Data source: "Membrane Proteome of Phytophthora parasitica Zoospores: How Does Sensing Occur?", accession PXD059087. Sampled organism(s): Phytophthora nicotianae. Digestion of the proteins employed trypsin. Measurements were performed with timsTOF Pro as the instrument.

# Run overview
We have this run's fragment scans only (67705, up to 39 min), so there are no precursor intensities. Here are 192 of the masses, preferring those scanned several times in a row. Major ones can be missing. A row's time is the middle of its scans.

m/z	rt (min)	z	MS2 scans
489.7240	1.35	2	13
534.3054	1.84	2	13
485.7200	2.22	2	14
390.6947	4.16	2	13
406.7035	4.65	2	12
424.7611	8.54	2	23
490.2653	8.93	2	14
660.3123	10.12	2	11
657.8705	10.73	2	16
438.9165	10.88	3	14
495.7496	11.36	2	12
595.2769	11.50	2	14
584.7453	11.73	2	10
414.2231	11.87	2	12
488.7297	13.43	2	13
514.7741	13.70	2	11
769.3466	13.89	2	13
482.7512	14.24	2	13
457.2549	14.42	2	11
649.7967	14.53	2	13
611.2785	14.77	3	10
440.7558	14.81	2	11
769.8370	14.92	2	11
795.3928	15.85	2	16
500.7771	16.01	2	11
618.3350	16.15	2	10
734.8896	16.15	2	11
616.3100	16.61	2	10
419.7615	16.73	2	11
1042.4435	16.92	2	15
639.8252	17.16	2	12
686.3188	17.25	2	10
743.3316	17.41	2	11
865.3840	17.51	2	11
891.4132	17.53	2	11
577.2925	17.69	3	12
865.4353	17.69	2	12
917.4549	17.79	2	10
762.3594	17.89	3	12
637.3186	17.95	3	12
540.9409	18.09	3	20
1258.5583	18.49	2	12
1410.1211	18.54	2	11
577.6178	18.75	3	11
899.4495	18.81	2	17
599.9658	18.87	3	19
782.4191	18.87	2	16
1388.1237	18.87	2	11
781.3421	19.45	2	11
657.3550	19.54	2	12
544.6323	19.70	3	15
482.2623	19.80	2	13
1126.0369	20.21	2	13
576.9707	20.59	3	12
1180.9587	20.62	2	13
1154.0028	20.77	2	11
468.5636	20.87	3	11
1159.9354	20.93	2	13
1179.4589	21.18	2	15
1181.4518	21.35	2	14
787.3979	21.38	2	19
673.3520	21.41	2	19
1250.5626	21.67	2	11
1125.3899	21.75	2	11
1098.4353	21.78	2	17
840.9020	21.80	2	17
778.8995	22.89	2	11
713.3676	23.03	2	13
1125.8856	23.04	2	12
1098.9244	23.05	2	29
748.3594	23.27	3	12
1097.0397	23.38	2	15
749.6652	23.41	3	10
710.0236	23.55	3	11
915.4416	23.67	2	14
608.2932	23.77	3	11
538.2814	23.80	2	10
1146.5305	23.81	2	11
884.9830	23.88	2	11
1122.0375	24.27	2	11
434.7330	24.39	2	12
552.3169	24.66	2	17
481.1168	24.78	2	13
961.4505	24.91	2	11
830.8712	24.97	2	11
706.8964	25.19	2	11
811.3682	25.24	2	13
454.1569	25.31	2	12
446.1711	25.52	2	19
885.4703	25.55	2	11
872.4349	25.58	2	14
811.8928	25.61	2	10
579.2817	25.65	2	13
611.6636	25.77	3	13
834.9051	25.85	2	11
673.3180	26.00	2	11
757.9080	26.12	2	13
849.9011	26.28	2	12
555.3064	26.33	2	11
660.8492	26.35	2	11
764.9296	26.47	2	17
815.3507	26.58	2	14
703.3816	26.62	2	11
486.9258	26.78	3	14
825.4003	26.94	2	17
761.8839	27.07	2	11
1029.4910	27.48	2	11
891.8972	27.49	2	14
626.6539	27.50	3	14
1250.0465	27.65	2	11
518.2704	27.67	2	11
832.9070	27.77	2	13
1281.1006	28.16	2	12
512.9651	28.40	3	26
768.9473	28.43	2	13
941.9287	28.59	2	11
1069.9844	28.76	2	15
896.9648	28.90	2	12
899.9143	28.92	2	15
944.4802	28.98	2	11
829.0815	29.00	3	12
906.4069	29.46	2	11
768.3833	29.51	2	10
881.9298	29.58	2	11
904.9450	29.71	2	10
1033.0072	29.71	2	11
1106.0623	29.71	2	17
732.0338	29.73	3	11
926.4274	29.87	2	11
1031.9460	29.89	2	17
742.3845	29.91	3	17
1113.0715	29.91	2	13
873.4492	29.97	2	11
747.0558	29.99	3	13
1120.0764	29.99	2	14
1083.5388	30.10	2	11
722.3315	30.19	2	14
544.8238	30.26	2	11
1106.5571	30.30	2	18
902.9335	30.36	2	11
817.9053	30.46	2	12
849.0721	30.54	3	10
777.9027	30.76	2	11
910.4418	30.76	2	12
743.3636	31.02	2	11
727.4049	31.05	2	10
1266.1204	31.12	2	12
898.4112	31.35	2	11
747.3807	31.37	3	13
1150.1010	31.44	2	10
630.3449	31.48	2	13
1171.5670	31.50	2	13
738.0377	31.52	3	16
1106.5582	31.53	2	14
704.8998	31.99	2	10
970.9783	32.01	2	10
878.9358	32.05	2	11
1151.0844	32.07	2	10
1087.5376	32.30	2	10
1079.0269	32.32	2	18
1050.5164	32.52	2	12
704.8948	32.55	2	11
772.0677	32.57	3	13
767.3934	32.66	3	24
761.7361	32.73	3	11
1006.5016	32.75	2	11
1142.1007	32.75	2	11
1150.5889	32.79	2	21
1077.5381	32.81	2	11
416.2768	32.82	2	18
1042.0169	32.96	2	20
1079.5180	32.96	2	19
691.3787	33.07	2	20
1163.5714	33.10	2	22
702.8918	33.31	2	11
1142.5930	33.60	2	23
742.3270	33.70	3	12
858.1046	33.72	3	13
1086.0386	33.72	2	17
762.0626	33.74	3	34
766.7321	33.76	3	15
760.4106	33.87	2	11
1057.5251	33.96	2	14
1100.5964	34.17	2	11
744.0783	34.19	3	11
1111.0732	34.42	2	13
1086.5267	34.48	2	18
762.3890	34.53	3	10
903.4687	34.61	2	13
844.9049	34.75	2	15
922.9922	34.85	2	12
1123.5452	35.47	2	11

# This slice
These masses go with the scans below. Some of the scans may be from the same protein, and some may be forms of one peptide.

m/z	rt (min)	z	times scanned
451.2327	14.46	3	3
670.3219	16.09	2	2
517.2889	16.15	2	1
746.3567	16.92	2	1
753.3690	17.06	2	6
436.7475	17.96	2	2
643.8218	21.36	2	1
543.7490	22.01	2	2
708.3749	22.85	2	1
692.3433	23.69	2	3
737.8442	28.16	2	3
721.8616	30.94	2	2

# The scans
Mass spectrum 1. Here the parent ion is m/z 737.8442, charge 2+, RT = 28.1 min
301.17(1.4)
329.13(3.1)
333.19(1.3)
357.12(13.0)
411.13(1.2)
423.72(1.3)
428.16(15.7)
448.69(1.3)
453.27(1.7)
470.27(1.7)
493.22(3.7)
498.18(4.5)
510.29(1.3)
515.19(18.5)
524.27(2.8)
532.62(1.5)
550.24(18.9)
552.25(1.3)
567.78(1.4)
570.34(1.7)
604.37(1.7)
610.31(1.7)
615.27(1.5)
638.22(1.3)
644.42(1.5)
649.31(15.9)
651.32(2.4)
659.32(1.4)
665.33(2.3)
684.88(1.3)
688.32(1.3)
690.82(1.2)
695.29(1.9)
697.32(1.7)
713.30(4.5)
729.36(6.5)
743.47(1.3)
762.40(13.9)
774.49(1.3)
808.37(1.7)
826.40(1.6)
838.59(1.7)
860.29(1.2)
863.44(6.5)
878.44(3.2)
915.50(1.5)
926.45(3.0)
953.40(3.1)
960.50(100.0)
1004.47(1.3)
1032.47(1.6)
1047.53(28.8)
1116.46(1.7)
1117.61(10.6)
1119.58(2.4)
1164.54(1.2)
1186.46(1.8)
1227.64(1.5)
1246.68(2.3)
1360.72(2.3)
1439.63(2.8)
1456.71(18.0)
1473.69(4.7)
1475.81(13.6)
Proposed peptide: C(cam)N(-nh3)VASPTLVGC(cam)SAR - 75%
Fragment annotation: 329.13 [a3] | 333.19 [y3] | 357.12 [b3] | 411.13 [b4-NH3] | 428.16 [b4] | 493.22 [y4] | 515.19 [b5] | 524.27 [y10 2+] | 550.24 [y5] | 649.31 [y6] | 695.29 [b7-H2O] | 713.30 [b7] | 762.40 [y7] | 808.37 [b8-H2O] | 863.44 [y8] | 960.50 [y9] | 1047.53 [y10]

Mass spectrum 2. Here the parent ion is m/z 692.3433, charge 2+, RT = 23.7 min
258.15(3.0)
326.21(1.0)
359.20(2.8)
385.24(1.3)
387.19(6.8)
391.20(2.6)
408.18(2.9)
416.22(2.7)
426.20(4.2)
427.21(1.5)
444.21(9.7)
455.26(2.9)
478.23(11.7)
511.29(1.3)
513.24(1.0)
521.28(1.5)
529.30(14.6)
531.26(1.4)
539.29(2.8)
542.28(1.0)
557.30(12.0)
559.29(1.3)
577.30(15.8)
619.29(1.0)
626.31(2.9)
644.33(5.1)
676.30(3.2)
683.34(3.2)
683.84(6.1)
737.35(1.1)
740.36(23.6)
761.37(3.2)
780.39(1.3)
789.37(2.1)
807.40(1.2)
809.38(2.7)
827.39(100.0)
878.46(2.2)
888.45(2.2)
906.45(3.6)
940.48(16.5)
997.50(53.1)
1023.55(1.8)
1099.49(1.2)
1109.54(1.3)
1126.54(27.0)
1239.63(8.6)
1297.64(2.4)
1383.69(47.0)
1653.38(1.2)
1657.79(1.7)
Proposed peptide: SGLEGISYVSESR - 99%
Fragment annotation: 258.15 [b3] | 359.20 [a4] | 387.19 [b4] | 391.20 [y3] | 416.22 [a5] | 426.20 [b5-H2O] | 444.21 [b5] | 478.23 [y4] | 529.30 [a6] | 539.29 [b6-H2O] | 557.30 [b6] | 559.29 [y5-H2O] | 577.30 [y5] | 626.31 [b7-H2O] | 644.33 [b7] | 683.34 [p-H2O 2+] | 740.36 [y6] | 789.37 [b8-H2O] | 807.40 [b8] | 809.38 [y7-H2O] | 827.39 [y7] | 888.45 [b9-H2O] | 940.48 [y8] | 997.50 [y9] | 1126.54 [y10] | 1239.63 [y11] | 1383.69 [p]

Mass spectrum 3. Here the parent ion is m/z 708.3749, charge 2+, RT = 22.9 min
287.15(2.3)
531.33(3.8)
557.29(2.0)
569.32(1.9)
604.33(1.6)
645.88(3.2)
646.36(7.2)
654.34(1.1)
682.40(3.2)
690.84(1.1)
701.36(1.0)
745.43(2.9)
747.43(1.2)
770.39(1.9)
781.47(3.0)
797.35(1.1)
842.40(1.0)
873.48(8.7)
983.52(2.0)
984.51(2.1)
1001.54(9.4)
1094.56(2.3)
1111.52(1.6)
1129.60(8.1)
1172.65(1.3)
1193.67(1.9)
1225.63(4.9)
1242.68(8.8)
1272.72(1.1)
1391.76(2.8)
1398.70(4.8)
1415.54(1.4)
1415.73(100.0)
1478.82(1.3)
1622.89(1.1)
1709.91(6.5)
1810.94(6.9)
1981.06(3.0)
Proposed peptide: (ac)-MLQQQVDEVKR - 99%
Fragment annotation: 287.15 [b2] | 531.33 [y4] | 646.36 [y5] | 745.43 [y6] | 770.39 [b6] | 873.48 [y7] | 983.52 [y8-H2O] | 984.51 [y8-NH3] | 1001.54 [y8] | 1129.60 [y9] | 1242.68 [y10] | 1415.73 [p]

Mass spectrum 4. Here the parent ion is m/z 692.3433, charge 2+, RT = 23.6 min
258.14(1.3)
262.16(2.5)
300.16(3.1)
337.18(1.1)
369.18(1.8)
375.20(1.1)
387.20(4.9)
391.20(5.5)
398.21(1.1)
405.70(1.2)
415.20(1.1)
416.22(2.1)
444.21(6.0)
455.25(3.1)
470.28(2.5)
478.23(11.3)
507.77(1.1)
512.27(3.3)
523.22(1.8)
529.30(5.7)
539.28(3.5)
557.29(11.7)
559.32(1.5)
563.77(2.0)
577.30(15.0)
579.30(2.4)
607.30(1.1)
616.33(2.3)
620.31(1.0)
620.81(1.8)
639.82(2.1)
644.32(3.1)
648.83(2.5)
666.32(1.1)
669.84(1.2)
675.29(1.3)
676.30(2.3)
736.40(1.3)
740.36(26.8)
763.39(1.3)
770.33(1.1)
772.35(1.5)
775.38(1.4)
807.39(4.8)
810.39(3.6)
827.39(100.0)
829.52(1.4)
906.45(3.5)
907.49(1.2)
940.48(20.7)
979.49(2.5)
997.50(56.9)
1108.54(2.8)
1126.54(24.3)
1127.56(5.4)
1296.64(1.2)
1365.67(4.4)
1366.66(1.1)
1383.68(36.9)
Same precursor as scan 2 and at about the same time. Recurring here: that scan's y3, y4, y5, y6, y7, y8, y9 and y10.
Proposed peptide: SGLEGISYVSESR - 99%
Fragment annotation: 258.14 [b3] | 300.16 [int GLE] | 369.18 [b4-H2O] | 391.20 [y3] | 416.22 [a5] | 444.21 [b5] | 478.23 [y4] | 529.30 [a6] | 539.28 [b6-H2O] | 557.29 [b6] | 563.77 [y10 2+] | 577.30 [y5] | 616.33 [a7] | 620.31 [y11 2+] | 639.82 [y12-H2O 2+] | 644.32 [b7] | 648.83 [y12 2+] | 740.36 [y6] | 807.39 [b8] | 827.39 [y7] | 906.45 [b9] | 940.48 [y8] | 979.49 [y9-H2O] | 997.50 [y9] | 1108.54 [y10-H2O] | 1126.54 [y10] | 1296.64 [y12] | 1383.68 [p]

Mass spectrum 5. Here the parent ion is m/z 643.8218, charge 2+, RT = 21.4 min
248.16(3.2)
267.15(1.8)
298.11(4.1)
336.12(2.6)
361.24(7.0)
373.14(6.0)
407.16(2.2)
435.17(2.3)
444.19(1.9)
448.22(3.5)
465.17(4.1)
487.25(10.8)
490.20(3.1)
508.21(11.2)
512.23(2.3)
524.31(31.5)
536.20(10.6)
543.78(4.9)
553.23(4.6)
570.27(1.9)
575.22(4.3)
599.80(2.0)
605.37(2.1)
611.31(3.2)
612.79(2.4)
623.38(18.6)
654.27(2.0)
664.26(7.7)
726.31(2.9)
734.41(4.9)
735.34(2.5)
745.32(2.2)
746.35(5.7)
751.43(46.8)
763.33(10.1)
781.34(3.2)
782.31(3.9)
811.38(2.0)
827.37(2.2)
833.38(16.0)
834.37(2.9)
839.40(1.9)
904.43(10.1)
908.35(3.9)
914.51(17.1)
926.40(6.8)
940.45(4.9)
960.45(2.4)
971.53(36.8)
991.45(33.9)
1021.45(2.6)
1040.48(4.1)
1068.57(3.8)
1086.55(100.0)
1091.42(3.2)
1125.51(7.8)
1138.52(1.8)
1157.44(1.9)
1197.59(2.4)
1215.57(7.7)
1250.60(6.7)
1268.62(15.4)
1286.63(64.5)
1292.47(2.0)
Proposed peptide: AEDGYQVYLTK - 99%
Fragment annotation: 248.16 [y2] | 298.11 [b3-H2O] | 336.12 [int DGY] | 361.24 [y3] | 373.14 [b4] | 448.22 [int GYQV] | 508.21 [a5] | 524.31 [y4] | 536.20 [b5] | 543.78 [y9 2+] | 599.80 [y10-NH3 2+] | 605.37 [y5-H2O] | 623.38 [y5] | 664.26 [b6] | 734.41 [y6-NH3] | 735.34 [a7] | 745.32 [b7-H2O] | 751.43 [y6] | 763.33 [b7] | 914.51 [y7] | 926.40 [b8] | 971.53 [y8] | 1021.45 [b9-H2O] | 1086.55 [y9] | 1197.59 [y10-H2O] | 1215.57 [y10] | 1286.63 [p]
Probable co-eluting peptide: FFSASC(cam)VPGADK [z=2] - 487.25 [y5] | 904.43 [y9] | 991.45 [y10] | 1138.52 [y11]

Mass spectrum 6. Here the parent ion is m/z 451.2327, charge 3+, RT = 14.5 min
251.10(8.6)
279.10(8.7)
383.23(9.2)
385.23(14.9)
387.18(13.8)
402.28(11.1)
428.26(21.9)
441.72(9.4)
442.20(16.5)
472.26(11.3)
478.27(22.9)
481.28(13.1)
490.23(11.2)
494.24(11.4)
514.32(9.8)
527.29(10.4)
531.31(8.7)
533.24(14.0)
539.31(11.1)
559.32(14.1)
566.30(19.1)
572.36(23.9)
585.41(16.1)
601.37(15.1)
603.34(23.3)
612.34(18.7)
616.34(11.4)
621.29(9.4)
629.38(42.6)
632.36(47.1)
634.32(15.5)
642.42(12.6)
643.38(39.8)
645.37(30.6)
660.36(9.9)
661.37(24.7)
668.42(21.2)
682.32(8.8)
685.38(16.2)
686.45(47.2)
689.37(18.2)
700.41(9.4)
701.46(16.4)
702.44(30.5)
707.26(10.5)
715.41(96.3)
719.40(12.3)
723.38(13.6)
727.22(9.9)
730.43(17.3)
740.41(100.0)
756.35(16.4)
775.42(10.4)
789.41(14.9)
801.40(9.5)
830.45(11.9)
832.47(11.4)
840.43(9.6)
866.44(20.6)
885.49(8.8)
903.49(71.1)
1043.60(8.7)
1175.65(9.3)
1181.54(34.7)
Proposed peptide: no reliable match

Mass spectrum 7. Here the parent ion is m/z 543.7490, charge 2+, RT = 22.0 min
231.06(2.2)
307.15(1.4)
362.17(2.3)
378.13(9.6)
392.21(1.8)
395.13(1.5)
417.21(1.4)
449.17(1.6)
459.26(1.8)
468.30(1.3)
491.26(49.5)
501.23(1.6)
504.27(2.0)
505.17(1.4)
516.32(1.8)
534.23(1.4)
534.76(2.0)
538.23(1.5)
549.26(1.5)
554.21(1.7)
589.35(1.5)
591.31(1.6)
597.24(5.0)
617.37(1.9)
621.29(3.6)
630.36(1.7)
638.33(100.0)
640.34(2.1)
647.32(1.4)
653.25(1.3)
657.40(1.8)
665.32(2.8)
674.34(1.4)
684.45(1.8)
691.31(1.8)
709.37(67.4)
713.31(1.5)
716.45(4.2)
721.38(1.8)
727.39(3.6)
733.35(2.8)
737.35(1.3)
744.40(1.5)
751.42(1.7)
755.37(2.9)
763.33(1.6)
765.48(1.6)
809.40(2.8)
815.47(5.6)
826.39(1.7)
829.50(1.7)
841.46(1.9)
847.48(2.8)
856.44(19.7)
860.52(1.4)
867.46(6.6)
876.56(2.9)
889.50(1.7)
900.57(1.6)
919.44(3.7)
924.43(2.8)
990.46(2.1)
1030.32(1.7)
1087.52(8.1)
Proposed peptide: DDFAFGSATR - 99%
Fragment annotation: 231.06 [b2] | 378.13 [b3] | 417.21 [y4-NH3] | 449.17 [b4] | 491.26 [y5] | 638.33 [y6] | 653.25 [b6] | 709.37 [y7] | 856.44 [y8]

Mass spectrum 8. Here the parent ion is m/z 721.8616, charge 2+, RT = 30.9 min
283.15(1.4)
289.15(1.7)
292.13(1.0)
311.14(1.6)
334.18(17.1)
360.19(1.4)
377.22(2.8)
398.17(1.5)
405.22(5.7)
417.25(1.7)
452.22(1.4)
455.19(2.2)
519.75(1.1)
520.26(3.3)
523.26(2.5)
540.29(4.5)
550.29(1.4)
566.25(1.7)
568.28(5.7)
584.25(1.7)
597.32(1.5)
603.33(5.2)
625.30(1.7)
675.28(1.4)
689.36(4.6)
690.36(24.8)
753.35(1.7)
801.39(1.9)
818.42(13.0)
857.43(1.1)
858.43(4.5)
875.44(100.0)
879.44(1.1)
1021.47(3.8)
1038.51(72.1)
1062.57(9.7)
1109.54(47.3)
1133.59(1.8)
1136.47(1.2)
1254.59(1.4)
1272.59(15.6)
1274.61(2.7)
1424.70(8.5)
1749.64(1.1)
Proposed peptide: GLYAYGQSWLER - 99%
Fragment annotation: 292.13 [int AYG] | 334.18 [b3] | 377.22 [a4] | 398.17 [int YAY] | 405.22 [b4] | 417.25 [y3] | 455.19 [int YAYG] | 519.75 [y8 2+] | 540.29 [a5] | 568.28 [b5] | 603.33 [y4] | 625.30 [b6] | 690.36 [y5] | 753.35 [b7] | 801.39 [y6-NH3] | 818.42 [y6] | 857.43 [y7-H2O] | 875.44 [y7] | 1021.47 [y8-NH3] | 1038.51 [y8] | 1109.54 [y9] | 1254.59 [y10-H2O] | 1272.59 [y10]

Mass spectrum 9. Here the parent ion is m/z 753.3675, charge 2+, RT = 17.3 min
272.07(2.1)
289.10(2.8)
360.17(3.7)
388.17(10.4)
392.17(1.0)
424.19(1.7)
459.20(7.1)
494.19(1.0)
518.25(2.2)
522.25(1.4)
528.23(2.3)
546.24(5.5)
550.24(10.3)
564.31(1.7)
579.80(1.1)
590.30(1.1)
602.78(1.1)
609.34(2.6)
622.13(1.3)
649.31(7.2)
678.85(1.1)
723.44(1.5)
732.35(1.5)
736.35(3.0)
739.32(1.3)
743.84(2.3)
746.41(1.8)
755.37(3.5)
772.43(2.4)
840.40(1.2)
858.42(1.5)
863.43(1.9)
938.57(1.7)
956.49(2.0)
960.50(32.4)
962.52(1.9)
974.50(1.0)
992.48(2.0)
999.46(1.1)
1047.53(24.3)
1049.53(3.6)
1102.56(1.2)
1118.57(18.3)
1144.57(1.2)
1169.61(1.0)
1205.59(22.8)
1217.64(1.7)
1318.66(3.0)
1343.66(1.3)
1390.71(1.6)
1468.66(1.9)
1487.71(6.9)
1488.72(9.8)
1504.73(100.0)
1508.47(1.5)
Proposed peptide: C(pam)NVASPTLVGC(cam)SAR - 75%
Fragment annotation: 272.07 [b2-NH3] | 289.10 [b2] | 360.17 [a3] | 388.17 [b3] | 459.20 [b4] | 528.23 [b5-H2O] | 546.24 [b5] | 550.24 [y5] | 649.31 [y6] | 840.40 [b8-NH3] | 956.49 [b9] | 960.50 [y9] | 1047.53 [y10] | 1118.57 [y11] | 1217.64 [y12]

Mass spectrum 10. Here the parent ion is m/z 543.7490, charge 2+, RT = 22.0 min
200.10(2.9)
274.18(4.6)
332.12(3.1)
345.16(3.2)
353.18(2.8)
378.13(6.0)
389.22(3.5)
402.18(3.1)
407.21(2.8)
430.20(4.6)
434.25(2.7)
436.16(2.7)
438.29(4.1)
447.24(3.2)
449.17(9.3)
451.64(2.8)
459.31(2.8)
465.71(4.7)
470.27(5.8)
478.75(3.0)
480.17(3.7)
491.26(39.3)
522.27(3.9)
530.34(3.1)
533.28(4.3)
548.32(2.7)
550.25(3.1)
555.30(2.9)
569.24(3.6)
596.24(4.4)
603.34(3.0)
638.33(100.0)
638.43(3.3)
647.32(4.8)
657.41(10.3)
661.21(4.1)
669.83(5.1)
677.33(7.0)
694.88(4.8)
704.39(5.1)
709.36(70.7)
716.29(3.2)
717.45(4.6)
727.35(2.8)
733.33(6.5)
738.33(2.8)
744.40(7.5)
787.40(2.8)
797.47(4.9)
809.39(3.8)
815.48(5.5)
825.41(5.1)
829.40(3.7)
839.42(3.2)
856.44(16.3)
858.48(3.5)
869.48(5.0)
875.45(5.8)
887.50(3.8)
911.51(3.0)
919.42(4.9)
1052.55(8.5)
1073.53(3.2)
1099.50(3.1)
The same precursor as scan 7 and at about the same time. The peaks in common include that scan's b3, b4, y5, y6, y7 and y8.
Proposed peptide: DDFAFGSATR - 90%
Fragment annotation: 378.13 [b3] | 434.25 [y4] | 449.17 [b4] | 491.26 [y5] | 596.24 [b5] | 638.33 [y6] | 709.36 [y7] | 839.42 [y8-NH3] | 856.44 [y8]

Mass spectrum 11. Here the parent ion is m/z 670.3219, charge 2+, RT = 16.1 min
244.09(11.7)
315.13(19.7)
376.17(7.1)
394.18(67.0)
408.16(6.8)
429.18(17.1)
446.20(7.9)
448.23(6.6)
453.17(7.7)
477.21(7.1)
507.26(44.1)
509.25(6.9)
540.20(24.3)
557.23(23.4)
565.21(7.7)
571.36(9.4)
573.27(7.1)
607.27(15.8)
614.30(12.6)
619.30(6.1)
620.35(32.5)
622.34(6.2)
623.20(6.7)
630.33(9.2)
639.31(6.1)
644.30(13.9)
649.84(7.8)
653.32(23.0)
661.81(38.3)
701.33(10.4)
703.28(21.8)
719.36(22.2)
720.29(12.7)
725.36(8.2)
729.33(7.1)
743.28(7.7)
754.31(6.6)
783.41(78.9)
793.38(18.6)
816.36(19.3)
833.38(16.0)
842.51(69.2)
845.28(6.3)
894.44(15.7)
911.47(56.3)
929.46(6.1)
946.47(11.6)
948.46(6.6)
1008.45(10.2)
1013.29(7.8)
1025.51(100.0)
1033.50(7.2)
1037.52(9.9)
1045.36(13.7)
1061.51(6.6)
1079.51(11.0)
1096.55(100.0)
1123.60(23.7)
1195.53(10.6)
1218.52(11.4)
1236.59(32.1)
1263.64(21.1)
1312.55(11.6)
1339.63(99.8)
Proposed peptide: NEANQYLISC(cam)K - 99%
Fragment annotation: 244.09 [b2] | 315.13 [b3] | 376.17 [y3-H2O] | 394.18 [y3] | 429.18 [b4] | 477.21 [int ANQY] | 507.26 [y4] | 540.20 [b5-NH3] | 557.23 [b5] | 620.35 [y5] | 661.81 [p-NH3 2+] | 703.28 [b6-NH3] | 720.29 [b6] | 783.41 [y6] | 816.36 [b7-NH3] | 833.38 [b7] | 894.44 [y7-NH3] | 911.47 [y7] | 946.47 [b8] | 1025.51 [y8] | 1033.50 [b9] | 1096.55 [y9] | 1339.63 [p]

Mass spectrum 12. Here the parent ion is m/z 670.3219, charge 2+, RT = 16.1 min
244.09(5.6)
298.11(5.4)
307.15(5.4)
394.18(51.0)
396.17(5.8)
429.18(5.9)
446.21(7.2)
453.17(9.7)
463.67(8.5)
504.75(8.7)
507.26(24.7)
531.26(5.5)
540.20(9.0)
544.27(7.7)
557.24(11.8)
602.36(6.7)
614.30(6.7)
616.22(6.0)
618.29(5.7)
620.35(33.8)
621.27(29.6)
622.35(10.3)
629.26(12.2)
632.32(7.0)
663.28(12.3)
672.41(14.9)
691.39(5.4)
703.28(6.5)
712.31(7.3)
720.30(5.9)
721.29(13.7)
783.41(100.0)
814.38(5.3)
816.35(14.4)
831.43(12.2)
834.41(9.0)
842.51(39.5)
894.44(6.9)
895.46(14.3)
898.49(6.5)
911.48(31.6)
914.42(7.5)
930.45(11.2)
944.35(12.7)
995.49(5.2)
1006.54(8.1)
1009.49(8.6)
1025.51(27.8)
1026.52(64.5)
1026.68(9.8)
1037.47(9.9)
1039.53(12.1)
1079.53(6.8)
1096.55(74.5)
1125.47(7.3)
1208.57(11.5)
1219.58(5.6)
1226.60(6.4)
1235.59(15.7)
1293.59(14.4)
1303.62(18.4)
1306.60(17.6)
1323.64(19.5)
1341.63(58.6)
Same precursor as scan 11 and at about the same time. The peaks in common include that scan's b6, y3, y4, y5, y6, y7, y8 and y9.
Proposed peptide: NEANQYLISC(cam)K - 99%
Fragment annotation: 244.09 [b2] | 298.11 [b3-NH3] | 394.18 [y3] | 429.18 [b4] | 504.75 [y8-NH3 2+] | 507.26 [y4] | 540.20 [b5-NH3] | 557.24 [b5] | 620.35 [y5] | 703.28 [b6-NH3] | 720.30 [b6] | 783.41 [y6] | 816.35 [b7-NH3] | 894.44 [y7-NH3] | 911.48 [y7] | 1025.51 [y8] | 1079.53 [y9-NH3] | 1096.55 [y9] | 1208.57 [y10-NH3]

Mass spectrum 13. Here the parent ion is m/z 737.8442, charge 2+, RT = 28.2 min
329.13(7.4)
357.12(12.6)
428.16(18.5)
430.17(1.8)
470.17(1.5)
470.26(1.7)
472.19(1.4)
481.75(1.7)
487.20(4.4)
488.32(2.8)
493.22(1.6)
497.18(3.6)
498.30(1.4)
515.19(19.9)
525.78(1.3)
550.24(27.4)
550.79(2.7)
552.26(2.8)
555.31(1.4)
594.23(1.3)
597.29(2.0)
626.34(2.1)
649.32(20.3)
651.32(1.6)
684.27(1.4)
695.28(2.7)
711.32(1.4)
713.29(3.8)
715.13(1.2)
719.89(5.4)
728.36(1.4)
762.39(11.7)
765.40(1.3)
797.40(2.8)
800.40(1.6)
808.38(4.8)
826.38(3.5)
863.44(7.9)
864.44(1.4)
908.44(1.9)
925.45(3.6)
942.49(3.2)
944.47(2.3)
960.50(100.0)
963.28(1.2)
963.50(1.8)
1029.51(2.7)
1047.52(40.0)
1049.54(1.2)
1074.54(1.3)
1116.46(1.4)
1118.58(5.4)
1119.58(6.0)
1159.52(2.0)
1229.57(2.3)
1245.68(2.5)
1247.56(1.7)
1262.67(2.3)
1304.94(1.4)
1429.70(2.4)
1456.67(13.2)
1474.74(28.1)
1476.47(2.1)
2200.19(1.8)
Proposed peptide: C(cam)N(-nh3)VASPTLVGC(cam)SAR - 75%
Fragment annotation: 329.13 [a3] | 357.12 [b3] | 428.16 [b4] | 487.20 [a5] | 493.22 [y4] | 497.18 [b5-H2O] | 515.19 [b5] | 550.24 [y5] | 550.79 [y11-H2O 2+] | 594.23 [b6-H2O] | 649.32 [y6] | 695.28 [b7-H2O] | 713.29 [b7] | 762.39 [y7] | 808.38 [b8-H2O] | 826.38 [b8] | 863.44 [y8] | 908.44 [b9-NH3] | 925.45 [b9] | 942.49 [y9-H2O] | 960.50 [y9] | 1029.51 [y10-H2O] | 1047.52 [y10] | 1118.58 [y11] | 1119.58 [y11 13C]

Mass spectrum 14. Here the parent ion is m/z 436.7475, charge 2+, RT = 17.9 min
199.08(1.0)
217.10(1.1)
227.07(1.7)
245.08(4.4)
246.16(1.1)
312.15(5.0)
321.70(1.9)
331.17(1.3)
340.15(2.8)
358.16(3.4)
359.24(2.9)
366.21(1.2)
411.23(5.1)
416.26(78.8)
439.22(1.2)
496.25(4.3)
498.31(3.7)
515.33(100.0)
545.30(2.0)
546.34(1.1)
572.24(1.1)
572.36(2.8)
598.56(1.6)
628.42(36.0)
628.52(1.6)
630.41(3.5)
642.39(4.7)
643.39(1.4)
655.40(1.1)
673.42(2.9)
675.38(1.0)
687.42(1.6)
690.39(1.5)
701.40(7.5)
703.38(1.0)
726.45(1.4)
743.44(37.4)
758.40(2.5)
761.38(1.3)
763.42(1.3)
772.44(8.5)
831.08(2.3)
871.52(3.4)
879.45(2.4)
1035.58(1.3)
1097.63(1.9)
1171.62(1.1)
Proposed peptide: EDIVGIAR - 99%
Fragment annotation: 245.08 [b2] | 340.15 [b3-H2O] | 358.16 [b3] | 359.24 [y3] | 416.26 [y4] | 439.22 [b4-H2O] | 498.31 [y5-NH3] | 515.33 [y5] | 628.42 [y6] | 743.44 [y7]

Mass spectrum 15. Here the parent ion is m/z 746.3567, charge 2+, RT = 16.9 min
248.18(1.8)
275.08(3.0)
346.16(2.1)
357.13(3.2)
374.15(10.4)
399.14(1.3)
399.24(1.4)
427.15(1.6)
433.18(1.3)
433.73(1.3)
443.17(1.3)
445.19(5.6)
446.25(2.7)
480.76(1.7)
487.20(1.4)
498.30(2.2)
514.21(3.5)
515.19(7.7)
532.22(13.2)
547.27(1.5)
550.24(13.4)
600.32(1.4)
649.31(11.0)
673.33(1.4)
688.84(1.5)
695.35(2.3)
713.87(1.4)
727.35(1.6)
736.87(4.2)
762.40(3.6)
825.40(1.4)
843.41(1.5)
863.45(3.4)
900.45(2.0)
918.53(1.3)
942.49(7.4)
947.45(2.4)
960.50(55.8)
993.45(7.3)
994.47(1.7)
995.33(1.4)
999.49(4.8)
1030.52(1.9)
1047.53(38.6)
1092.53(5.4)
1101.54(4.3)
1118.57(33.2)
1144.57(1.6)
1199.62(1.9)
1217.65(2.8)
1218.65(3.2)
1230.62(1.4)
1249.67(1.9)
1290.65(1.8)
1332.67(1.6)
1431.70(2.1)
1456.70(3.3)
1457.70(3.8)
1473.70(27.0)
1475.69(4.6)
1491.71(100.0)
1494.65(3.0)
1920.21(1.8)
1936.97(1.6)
Proposed peptide: C(cam)NVASPTLVGC(cam)SAR - 99%
Fragment annotation: 275.08 [b2] | 346.16 [a3] | 357.13 [b3-NH3] | 374.15 [b3] | 445.19 [b4] | 480.76 [y9 2+] | 514.21 [b5-H2O] | 515.19 [b5-NH3] | 532.22 [b5] | 550.24 [y5] | 600.32 [y12-H2O 2+] | 649.31 [y6] | 762.40 [y7] | 825.40 [b8-H2O] | 843.41 [b8] | 863.45 [y8] | 942.49 [b9] | 960.50 [y9] | 999.49 [b10] | 1030.52 [y10-NH3] | 1047.53 [y10] | 1101.54 [y11-NH3] | 1118.57 [y11] | 1199.62 [y12-H2O] | 1217.65 [y12] | 1218.65 [y12 13C] | 1491.71 [p]

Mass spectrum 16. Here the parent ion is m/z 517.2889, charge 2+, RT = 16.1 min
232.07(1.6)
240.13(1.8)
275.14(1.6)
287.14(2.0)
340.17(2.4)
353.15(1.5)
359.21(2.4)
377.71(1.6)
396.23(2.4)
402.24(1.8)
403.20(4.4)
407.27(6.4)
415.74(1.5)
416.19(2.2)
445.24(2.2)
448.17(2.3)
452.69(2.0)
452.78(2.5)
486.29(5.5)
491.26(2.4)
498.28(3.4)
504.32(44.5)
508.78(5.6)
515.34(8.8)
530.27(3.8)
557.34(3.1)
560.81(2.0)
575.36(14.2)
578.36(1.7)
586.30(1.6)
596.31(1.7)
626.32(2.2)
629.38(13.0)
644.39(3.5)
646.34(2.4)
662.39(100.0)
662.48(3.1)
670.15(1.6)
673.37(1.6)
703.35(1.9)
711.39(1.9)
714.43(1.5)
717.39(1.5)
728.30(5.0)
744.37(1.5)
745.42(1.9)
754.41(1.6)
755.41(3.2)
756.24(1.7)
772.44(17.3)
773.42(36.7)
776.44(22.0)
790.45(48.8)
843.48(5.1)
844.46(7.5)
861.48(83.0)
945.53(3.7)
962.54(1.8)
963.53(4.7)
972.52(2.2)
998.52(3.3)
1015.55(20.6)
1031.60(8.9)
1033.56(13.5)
Proposed peptide: ATAQSAPFLK - 99%
Fragment annotation: 287.14 [int AQS] | 403.20 [int SAPF] | 407.27 [y3] | 504.32 [y4] | 508.78 [p-NH3 2+] | 530.27 [b6] | 575.36 [y5] | 662.39 [y6] | 772.44 [y7-H2O] | 773.42 [y7-NH3] | 790.45 [y7] | 843.48 [y8-H2O] | 844.46 [y8-NH3] | 861.48 [y8] | 962.54 [y9]

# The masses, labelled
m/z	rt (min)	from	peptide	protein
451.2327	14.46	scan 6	not assigned	-
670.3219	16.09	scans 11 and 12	NEANQYLISC(cam)K	TNFR-Cys domain-containing protein (W2MWG4)
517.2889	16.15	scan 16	ATAQSAPFLK	TNFR-Cys domain-containing protein (W2MWG4)
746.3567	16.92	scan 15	C(cam)NVASPTLVGC(cam)SAR	TNFR-Cys domain-containing protein (W2MWG4)
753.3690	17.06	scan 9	C(pam)NVASPTLVGC(cam)SAR (uncertain)	TNFR-Cys domain-containing protein (W2MWG4), if the peptide is right
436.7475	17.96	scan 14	EDIVGIAR	Signal peptidase complex catalytic subunit SEC11 (A0A0W8DF86)
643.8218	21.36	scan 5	AEDGYQVYLTK	Signal peptidase complex catalytic subunit SEC11 (A0A0W8DF86)
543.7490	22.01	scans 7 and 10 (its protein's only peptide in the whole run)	DDFAFGSATR	Transmembrane protein 222 (W2L8J3) (rests on one peptide)
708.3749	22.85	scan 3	(ac)-MLQQQVDEVKR	Signal peptidase complex catalytic subunit SEC11 (A0A0W8DF86)
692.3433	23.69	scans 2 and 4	SGLEGISYVSESR	TNFR-Cys domain-containing protein (W2MWG4)
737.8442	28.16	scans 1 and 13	C(cam)N(-nh3)VASPTLVGC(cam)SAR (uncertain)	TNFR-Cys domain-containing protein (W2MWG4), if the peptide is right
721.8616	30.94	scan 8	GLYAYGQSWLER	Signal peptidase complex catalytic subunit SEC11 (A0A0W8DF86)

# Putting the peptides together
- Scans 2, 4, 11, 12, 15 and 16: 4 peptides of TNFR-Cys domain-containing protein (L914_14083, W2MWG4). These scans cover residues 151-160, 201-227 and 238-248 of its 378 residues. Scans 1, 9 and 13 may belong here too.
- Scans 3, 5, 8 and 14: 4 peptides of Signal peptidase complex catalytic subunit SEC11 (AM587_10014159, A0A0W8DF86). These scans cover residues 1-11, 129-139 and 149-168 of its 204 residues.